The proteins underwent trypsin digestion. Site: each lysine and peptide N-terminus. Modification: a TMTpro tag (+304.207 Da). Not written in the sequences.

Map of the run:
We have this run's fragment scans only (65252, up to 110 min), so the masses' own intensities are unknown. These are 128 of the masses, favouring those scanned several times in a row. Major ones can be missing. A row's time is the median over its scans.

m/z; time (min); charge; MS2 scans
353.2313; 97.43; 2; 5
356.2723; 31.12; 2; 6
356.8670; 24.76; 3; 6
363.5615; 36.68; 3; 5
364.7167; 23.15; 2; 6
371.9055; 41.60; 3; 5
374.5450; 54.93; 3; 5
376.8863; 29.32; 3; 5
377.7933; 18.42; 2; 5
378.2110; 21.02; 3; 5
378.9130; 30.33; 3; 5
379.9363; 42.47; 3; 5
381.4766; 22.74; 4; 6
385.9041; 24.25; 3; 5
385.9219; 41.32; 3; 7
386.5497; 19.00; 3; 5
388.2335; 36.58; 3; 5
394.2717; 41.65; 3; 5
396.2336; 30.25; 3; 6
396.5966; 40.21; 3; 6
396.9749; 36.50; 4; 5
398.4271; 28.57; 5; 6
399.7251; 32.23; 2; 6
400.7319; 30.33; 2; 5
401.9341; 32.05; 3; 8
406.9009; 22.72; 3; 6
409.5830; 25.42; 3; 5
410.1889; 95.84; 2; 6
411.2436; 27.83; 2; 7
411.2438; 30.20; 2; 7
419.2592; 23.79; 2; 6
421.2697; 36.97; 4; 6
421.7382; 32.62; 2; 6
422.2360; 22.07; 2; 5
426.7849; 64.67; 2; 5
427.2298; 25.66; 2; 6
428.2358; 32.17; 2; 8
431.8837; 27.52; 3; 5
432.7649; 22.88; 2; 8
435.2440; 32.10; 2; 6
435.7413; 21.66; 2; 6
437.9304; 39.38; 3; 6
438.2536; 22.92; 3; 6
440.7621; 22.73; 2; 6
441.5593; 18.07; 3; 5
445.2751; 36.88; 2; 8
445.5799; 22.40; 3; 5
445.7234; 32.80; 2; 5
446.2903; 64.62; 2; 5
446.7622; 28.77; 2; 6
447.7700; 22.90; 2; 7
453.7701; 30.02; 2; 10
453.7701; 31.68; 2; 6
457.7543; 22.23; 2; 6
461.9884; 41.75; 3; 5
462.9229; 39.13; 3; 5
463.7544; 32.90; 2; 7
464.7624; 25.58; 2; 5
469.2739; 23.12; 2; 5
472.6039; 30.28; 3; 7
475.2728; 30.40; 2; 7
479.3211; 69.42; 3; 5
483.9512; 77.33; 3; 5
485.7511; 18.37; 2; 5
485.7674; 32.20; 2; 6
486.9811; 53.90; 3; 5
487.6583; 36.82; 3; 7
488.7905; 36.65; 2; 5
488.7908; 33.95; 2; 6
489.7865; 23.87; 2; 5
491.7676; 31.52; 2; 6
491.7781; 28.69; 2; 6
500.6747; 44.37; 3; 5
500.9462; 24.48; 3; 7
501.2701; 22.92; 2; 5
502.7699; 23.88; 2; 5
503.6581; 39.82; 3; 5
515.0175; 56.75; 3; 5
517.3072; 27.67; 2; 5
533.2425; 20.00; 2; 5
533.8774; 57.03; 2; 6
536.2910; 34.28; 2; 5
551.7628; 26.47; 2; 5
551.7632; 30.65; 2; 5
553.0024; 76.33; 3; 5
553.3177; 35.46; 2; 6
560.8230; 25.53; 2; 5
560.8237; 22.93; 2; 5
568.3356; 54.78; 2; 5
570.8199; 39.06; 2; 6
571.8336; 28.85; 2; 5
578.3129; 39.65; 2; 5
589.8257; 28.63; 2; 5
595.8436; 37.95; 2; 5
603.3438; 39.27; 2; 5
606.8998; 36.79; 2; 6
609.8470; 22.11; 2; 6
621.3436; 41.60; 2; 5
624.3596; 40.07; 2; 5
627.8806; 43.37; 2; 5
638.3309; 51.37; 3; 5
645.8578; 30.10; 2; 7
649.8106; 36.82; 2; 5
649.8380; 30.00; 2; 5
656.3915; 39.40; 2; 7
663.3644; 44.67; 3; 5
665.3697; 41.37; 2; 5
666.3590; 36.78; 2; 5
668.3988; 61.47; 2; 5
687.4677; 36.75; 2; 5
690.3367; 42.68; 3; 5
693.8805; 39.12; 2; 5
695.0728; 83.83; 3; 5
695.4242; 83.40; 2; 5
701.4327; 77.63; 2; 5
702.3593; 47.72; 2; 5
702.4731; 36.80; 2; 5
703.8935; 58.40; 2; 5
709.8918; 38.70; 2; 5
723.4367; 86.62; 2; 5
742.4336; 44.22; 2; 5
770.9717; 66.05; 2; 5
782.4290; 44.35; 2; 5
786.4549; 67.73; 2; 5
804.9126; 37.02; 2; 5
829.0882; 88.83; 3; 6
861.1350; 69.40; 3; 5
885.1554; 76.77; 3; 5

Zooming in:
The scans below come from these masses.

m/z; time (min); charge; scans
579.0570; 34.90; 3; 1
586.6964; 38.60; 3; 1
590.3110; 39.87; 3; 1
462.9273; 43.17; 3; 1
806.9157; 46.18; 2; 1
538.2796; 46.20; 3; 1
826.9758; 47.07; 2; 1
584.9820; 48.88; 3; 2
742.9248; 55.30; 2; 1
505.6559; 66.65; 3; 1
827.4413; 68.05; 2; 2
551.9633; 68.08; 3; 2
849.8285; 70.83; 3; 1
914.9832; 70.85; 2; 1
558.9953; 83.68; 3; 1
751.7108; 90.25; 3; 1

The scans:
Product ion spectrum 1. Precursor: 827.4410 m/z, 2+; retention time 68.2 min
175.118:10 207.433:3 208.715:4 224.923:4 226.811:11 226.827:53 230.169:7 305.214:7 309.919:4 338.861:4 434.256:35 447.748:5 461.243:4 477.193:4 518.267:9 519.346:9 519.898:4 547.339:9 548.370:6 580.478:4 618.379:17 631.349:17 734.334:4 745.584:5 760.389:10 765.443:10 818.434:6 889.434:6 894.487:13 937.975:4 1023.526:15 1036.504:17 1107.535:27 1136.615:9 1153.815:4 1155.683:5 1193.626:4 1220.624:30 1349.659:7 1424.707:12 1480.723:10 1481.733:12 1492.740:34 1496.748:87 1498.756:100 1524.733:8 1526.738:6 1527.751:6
Fragment matches:
175.12  y1 +R
461.24  y4 +SQA
518.27  y5 +G
631.35  y6 +L
760.39  y7 +E
889.43  y8 +E
1036.50  y9 +F
1107.54  y10 +A
1220.62  y11 +I
434.26  b1 +E
547.34  b2 +I
618.38  b3 +A
765.44  b4 +F
894.49  b5 +E
1023.53  b6 +E
1136.62  b7 +L
1193.63  b8 +G
519.35  a2
818.43  p-18^2
477.19  int. AFEE
305.21  cleaved tag
What it could be: {"EIAFEELGSQAR": "99%"}

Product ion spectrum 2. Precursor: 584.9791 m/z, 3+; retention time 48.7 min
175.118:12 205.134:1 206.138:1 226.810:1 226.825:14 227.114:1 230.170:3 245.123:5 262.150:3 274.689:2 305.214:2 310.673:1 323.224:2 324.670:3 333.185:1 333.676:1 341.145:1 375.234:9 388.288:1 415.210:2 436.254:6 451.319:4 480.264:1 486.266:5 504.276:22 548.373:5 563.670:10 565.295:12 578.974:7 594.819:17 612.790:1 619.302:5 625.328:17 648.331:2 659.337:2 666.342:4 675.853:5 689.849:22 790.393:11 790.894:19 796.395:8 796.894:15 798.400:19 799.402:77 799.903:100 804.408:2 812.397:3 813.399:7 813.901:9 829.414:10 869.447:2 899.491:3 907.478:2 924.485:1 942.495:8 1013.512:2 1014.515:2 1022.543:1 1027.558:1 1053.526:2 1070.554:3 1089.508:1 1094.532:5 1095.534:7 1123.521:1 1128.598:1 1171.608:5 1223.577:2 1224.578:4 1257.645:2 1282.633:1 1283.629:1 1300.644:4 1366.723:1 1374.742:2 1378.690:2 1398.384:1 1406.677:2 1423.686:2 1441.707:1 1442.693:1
Fragment matches:
175.12  y1 +R
262.15  y2 +S
375.23  y3 +I
504.28  y4 +E
619.30  y5 +D
480.26  y8^2 +IRA
594.82  y10^2 +TQ
659.34  y11^2 +E
436.25  b1 +M
565.30  b2 +E
666.34  b3 +T
907.48  b5 +QI
625.33  b8^2 +RAD
1378.69  b9 +E
689.85  b9^2
245.12  y2-17
486.27  y4-18
829.41  y7-17
415.21  y7-17^2
942.50  y8-17
1070.55  y9-17
1171.61  y10-17
1300.64  y11-17
648.33  b3-18
578.97  p-18^3
305.21  cleaved tag
What it could be: {"METQIRADEISR": "99%"}

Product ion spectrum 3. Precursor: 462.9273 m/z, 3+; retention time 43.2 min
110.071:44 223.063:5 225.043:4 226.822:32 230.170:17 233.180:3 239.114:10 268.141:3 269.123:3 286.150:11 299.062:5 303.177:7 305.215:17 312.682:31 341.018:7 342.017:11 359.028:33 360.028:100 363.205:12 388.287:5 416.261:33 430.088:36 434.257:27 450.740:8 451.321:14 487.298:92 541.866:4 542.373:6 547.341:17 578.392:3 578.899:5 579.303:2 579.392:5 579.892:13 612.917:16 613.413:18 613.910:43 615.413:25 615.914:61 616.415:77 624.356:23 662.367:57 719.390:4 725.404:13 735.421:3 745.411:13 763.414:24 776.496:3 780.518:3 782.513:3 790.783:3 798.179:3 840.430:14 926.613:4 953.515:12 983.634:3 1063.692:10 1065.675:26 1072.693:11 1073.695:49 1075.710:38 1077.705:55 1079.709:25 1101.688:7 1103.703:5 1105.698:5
Fragment matches:
303.18  y2 +QR
416.26  y3 +L
487.30  y4 +A
624.36  y5 +H
312.68  y5^2
725.40  y6 +T
363.21  y6^2
840.43  y7 +D
953.52  y8 +L
434.26  b1 +E
547.34  b2 +L
662.37  b3 +D
763.41  b4 +T
450.74  b5^2 +H
286.15  y2-17
745.41  b4-18
735.42  a4
110.07  immonium H
305.22  cleaved tag
What it could be: {"ELDTHALQR": "99%"}

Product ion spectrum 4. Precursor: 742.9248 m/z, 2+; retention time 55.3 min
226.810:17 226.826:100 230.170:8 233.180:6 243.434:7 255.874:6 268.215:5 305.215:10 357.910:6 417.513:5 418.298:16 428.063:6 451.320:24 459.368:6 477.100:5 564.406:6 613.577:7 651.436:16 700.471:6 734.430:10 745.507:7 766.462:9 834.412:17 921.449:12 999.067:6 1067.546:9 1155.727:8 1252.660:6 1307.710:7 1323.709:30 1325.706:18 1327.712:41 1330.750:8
Fragment matches:
451.32  y1 +K
564.41  y2 +I
651.44  y3 +S
766.46  y4 +D
1067.55  y7 +GED
418.30  b1 +L
834.41  b5
921.45  b6 +S
305.22  cleaved tag
What it could be: {"LGEDDSIK": "99%"}

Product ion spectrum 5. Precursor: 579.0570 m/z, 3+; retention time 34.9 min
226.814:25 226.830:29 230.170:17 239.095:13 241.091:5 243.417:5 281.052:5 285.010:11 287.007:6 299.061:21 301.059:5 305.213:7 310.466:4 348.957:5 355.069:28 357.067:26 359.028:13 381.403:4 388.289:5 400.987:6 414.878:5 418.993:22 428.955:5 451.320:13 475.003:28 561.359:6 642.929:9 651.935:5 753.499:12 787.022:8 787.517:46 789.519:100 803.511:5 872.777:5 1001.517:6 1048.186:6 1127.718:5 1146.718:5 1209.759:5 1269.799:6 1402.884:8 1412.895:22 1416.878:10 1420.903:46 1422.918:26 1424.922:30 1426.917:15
Fragment matches: none
What it could be: no reliable match

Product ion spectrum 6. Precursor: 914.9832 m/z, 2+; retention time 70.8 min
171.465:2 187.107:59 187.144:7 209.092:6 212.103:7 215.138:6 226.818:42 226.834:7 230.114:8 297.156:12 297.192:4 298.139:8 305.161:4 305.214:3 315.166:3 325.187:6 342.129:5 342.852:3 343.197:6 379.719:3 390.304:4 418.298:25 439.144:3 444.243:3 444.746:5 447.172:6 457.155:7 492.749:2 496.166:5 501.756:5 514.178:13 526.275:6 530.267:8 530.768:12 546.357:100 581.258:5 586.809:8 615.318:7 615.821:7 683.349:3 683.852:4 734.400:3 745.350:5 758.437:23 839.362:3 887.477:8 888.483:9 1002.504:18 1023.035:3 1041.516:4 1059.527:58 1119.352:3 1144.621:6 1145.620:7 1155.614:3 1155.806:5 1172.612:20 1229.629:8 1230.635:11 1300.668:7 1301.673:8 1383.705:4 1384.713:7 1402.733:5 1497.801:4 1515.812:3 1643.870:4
Fragment matches:
187.11  y2 +PA
315.17  y3 +Q
418.30  b1 +L
546.36  b2 +Q
758.44  b4 +PD
887.48  b5 +E
1002.50  b6 +D
1059.53  b7 +G
1172.61  b8 +I
1229.63  b9 +G
1300.67  b10 +A
297.16  y3-18
298.14  y3-17
1041.52  b7-18
1383.71  b11-18
390.30  a1
1144.62  a8
187.14  int. TL-28
212.10  int. GAT-18
215.14  int. TL
230.11  int. GAT
325.19  int. TLQ-18
342.13  int. PDE
343.20  int. TLQ
457.16  int. PDED
514.18  int. PDEDG
305.21  cleaved tag
1145.62  a8 M+1
1230.64  b9 M+1
1301.67  b10 M+1
What it could be: {"LQPDEDGIGATLQPA": "99%"}

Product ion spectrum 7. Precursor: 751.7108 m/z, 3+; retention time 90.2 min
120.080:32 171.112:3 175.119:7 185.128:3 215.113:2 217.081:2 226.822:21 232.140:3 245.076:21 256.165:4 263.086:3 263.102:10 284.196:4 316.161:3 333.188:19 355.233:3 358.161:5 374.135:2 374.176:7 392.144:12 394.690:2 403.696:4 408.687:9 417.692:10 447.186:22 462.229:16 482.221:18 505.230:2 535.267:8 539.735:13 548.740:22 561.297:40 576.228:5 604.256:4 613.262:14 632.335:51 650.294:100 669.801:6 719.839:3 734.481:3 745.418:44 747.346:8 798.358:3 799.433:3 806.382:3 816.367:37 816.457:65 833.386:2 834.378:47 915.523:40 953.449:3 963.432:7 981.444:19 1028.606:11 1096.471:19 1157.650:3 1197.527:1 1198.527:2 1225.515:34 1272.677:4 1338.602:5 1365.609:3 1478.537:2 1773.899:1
Fragment matches:
175.12  y1 +R
232.14  y2 +G
333.19  y3 +T
462.23  y4 +E
561.30  y5 +V
632.34  y6 +A
745.42  y7 +L
816.46  y8 +A
915.52  y9 +V
1028.61  y10 +L
1157.65  y11 +E
1272.68  y12 +D
535.27  b2 +DD
650.29  b3 +D
747.35  b4 +P
834.38  b5 +S
981.44  b6 +F
1096.47  b7 +D
1225.52  b8 +E
1338.60  b9 +L
215.11  y2-17
316.16  y3-17
799.43  y8-17
816.37  b5-18
963.43  b6-18
806.38  a5
953.45  a6
1197.53  a8
171.11  int. VA
185.13  int. AL
217.08  int. DE-28
245.08  int. DE
256.17  int. ALA
263.10  int. FD
284.20  int. LVA
355.23  int. VALA
358.16  int. DEL
374.14  int. FDE-18
392.14  int. FDE
447.19  int. DPSF
505.23  int. FDEL
576.23  int. PSFDE
120.08  immonium F
What it could be: {"DDDPSFDELVALAVETGR": "99%"}

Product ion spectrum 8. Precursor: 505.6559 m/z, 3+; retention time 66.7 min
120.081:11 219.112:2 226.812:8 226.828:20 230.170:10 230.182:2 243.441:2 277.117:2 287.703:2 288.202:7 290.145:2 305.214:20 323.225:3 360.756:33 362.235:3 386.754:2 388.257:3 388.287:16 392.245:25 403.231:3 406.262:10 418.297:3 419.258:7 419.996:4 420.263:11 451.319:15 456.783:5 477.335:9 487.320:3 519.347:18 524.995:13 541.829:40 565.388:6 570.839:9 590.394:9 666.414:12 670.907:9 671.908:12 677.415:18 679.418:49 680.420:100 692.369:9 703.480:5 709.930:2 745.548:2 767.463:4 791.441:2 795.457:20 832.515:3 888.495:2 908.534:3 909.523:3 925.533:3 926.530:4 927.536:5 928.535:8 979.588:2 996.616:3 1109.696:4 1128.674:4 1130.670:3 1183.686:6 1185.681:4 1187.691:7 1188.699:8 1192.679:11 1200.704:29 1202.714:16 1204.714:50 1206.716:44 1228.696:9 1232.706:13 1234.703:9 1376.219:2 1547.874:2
Fragment matches:
451.32  y1 +K
360.76  y3^2 +LR
996.62  y5 +FE
1109.70  y6 +I
406.26  b1 +T
519.35  b2 +I
666.41  b3 +F
795.46  b4 +E
908.53  b5 +L
590.39  y2-17
703.48  y3-17
832.52  y4-17
979.59  y5-17
767.46  a4
120.08  immonium F
305.21  cleaved tag
What it could be: {"TIFELRK": "99%"}

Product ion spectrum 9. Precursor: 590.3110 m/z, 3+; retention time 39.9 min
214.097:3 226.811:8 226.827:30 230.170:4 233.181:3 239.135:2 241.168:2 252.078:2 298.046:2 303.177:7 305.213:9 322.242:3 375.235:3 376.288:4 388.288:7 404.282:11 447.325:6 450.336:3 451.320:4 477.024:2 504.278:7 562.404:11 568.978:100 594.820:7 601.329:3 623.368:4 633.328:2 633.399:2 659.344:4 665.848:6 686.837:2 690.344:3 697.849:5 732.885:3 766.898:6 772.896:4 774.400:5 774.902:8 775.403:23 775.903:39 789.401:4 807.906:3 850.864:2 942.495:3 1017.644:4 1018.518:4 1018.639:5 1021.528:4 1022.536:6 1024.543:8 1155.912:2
Relative to scan 2, this peptide measures about 16.00 Da heavier. Shared peaks include that scan's y3, y4, y10^2 and y11^2. Shifted by that mass, divided by the ion's charge: that scan's b8^2 to 633.33, b9^2 to 697.85.
Fragment matches:
375.24  y3 +ISR
504.28  y4 +E
690.34  y6 +AD
594.82  y10^2
659.34  y11^2 +E
633.33  b8^2
697.85  b9^2 +E
942.50  y8-17
789.40  b11-17^2
568.98  p-64^3
305.21  cleaved tag
What it could be: {"M[Oxidation]ETQIRADEISR": "90%"}

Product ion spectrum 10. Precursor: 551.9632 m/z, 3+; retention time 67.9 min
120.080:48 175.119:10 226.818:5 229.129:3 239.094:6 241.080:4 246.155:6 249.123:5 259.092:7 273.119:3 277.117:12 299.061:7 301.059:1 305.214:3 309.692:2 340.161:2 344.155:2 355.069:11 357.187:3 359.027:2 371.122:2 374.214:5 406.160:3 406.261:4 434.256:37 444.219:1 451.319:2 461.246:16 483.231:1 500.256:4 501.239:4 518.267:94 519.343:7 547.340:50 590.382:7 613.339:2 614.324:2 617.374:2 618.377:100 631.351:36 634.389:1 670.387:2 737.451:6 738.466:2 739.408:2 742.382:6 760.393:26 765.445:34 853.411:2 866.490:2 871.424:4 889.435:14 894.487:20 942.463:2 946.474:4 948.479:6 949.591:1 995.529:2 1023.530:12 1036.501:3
Same neutral mass as scan 1, in a different charge state and at about the same time. Recurring here: that scan's b6, y1, y4, y5, y6, y7, y8 and y9.
Fragment matches:
175.12  y1 +R
246.16  y2 +A
374.21  y3 +Q
461.25  y4 +S
518.27  y5 +G
631.35  y6 +L
760.39  y7 +E
889.44  y8 +E
1036.50  y9 +F
434.26  b1 +E
547.34  b2 +I
618.38  b3 +A
765.45  b4 +F
894.49  b5 +E
1023.53  b6 +E
229.13  y2-17
357.19  y3-17
444.22  y4-17
500.26  y5-18
501.24  y5-17
613.34  y6-18
614.32  y6-17
742.38  y7-18
871.42  y8-18
406.26  a1
519.34  a2
590.38  a3
737.45  a4
866.49  a5
995.53  a6
241.08  int. EE-18
249.12  int. FE-28
259.09  int. EE
273.12  int. GSQ
277.12  int. FE
344.16  int. GSQA
406.16  int. FEE
120.08  immonium F
305.21  cleaved tag
What it could be: {"EIAFEELGSQAR": "99%"}

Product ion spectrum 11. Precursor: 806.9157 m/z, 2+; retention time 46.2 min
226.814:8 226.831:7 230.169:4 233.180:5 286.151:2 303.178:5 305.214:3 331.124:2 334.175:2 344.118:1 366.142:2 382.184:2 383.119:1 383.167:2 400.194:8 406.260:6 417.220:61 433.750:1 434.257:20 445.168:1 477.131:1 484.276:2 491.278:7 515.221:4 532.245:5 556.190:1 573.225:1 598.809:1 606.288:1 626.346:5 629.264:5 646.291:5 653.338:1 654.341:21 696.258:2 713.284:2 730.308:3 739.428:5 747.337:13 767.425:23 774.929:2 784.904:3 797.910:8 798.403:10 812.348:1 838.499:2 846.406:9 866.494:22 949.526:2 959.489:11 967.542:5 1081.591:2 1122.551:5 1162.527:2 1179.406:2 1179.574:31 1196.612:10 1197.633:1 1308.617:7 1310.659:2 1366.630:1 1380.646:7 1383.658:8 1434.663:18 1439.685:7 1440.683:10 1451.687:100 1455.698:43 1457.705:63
Fragment matches:
303.18  y2 +QR
417.22  y3 +N
532.25  y4 +D
646.29  y5 +N
747.34  y6 +T
846.41  y7 +V
959.49  y8 +L
1122.55  y9 +Y
1179.57  y10 +G
434.26  b1 +E
491.28  b2 +G
654.34  b3 +Y
767.43  b4 +L
866.49  b5 +V
967.54  b6 +T
1081.59  b7 +N
1196.61  b8 +D
1310.66  b9 +N
286.15  y2-17
400.19  y3-17
515.22  y4-17
629.26  y5-17
730.31  y6-17
949.53  b6-18
406.26  a1
626.35  a3
739.43  a4
838.50  a5
797.91  p-18^2
798.40  p-17^2
331.12  int. TND
334.18  int. GYL
344.12  int. NDN
445.17  int. TNDN
305.21  cleaved tag
What it could be: {"EGYLVTNDNQR": "99%"}

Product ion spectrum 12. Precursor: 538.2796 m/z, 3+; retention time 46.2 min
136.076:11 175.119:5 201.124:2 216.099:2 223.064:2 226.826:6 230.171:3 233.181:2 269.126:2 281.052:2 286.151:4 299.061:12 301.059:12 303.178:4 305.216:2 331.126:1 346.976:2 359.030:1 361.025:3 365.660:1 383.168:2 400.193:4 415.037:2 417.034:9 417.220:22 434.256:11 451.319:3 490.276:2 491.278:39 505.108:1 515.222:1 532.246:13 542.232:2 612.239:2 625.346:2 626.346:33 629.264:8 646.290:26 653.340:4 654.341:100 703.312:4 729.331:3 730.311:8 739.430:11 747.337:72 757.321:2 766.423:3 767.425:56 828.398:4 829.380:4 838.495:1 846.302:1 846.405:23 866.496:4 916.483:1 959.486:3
Same neutral mass as scan 11, at another charge and at about the same time. Recurring here: that scan's b5, y2, y3, y4, y5, y6, y7 and y8.
Fragment matches:
175.12  y1 +R
303.18  y2 +Q
417.22  y3 +N
532.25  y4 +D
646.29  y5 +N
747.34  y6 +T
846.41  y7 +V
959.49  y8 +L
434.26  b1 +E
491.28  b2 +G
654.34  b3 +Y
767.43  b4 +L
866.50  b5 +V
286.15  y2-17
400.19  y3-17
515.22  y4-17
629.26  y5-17
729.33  y6-18
730.31  y6-17
365.66  y6-17^2
828.40  y7-18
829.38  y7-17
626.35  a3
739.43  a4
838.50  a5
201.12  int. VT
216.10  int. TN
331.13  int. TND
136.08  immonium Y
305.22  cleaved tag
What it could be: {"EGYLVTNDNQR": "99%"}

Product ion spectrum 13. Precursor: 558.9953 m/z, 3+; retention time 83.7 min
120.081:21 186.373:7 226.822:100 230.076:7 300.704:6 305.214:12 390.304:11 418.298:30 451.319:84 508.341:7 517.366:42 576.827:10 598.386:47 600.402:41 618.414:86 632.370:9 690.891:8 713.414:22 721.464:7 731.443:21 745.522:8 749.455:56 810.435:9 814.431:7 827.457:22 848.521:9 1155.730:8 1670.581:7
Fragment matches:
451.32  y1 +K
598.39  y2 +F
713.41  y3 +D
827.46  y4 +N
418.30  b1 +L
517.37  b2 +V
618.41  b3 +T
749.46  b4 +M
848.52  b5 +V
810.44  y4-17
600.40  b3-18
731.44  b4-18
390.30  a1
721.46  a4
230.08  int. ND
120.08  immonium F
305.21  cleaved tag
What it could be: {"LVTMVNDFK": "99%"}

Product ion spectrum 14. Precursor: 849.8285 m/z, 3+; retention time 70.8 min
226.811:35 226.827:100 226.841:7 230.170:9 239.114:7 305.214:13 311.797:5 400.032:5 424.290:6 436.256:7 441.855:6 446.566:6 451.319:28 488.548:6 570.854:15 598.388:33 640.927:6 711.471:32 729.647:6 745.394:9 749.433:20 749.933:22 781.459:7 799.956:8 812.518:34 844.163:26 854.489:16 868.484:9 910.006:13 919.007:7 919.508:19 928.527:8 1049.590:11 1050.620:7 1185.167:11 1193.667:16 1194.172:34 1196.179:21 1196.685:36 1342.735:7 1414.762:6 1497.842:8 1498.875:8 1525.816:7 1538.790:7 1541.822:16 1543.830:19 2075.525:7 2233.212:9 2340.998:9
Fragment matches:
451.32  y1 +K
598.39  y2 +F
711.47  y3 +L
812.52  y4 +T
1050.62  y6 +TH
570.85  b4^2
1497.84  b7 +LED
749.43  b7^2
799.96  b8^2 +T
868.48  b9^2 +H
919.01  b10^2 +T
910.01  b10-18^2
424.29  a1
305.21  cleaved tag
749.93  b7^2 M+1
What it could be: {"FKQQLEDTHTLFK": "99%"}

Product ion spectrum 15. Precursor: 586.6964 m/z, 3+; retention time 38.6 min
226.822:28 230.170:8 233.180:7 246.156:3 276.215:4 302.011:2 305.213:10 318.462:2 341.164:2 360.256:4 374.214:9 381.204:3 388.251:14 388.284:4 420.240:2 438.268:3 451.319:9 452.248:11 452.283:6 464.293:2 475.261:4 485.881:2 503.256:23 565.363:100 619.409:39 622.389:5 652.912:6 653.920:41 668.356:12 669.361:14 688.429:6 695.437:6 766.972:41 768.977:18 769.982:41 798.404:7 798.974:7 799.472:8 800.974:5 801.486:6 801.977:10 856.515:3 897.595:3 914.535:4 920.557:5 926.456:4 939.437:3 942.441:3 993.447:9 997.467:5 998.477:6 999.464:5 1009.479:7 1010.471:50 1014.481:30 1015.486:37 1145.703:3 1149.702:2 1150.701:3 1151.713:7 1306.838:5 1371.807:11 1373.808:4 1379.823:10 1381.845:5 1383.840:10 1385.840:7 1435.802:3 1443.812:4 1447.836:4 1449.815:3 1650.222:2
Fragment matches: none
What it could be: unidentified

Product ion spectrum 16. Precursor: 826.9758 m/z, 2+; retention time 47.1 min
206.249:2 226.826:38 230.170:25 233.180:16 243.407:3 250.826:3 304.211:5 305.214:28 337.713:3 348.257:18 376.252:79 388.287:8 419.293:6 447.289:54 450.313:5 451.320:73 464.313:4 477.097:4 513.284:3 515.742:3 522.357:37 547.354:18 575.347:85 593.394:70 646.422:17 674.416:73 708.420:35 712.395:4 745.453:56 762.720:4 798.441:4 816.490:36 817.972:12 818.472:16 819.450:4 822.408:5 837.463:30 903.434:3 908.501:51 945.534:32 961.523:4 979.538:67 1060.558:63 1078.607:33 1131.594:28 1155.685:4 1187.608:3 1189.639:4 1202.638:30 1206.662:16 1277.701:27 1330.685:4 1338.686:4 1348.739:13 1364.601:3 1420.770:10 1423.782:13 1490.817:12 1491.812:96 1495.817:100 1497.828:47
Fragment matches:
451.32  y1 +K
522.36  y2 +A
593.39  y3 +A
708.42  y4 +D
837.46  y5 +E
908.50  y6 +A
979.54  y7 +A
1078.61  y8 +V
1206.66  y9 +Q
1277.70  y10 +A
376.25  b1 +A
447.29  b2 +A
575.35  b3 +Q
674.42  b4 +V
745.45  b5 +A
816.49  b6 +A
945.53  b7 +E
1060.56  b8 +D
1131.59  b9 +A
1202.64  b10 +A
819.45  y5-18
961.52  y7-18
1189.64  y9-17
348.26  a1
419.29  a2
547.35  a3
646.42  a4
817.97  p-18^2
305.21  cleaved tag
818.47  p-18^2 M+1
What it could be: {"AAQVAAEDAAK": "99%"}

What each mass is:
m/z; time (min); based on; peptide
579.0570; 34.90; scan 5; unknown
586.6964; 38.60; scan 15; unknown
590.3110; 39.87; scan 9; M[Oxidation]ETQIRADEISR
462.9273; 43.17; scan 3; ELDTHALQR
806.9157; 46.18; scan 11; EGYLVTNDNQR
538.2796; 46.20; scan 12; EGYLVTNDNQR
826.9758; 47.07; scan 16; AAQVAAEDAAK
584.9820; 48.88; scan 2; METQIRADEISR
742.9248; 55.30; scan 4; LGEDDSIK
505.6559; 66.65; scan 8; TIFELRK
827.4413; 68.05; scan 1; EIAFEELGSQAR
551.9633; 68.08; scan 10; EIAFEELGSQAR
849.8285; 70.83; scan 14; FKQQLEDTHTLFK
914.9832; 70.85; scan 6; LQPDEDGIGATLQPA
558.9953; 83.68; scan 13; LVTMVNDFK
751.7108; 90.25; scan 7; DDDPSFDELVALAVETGR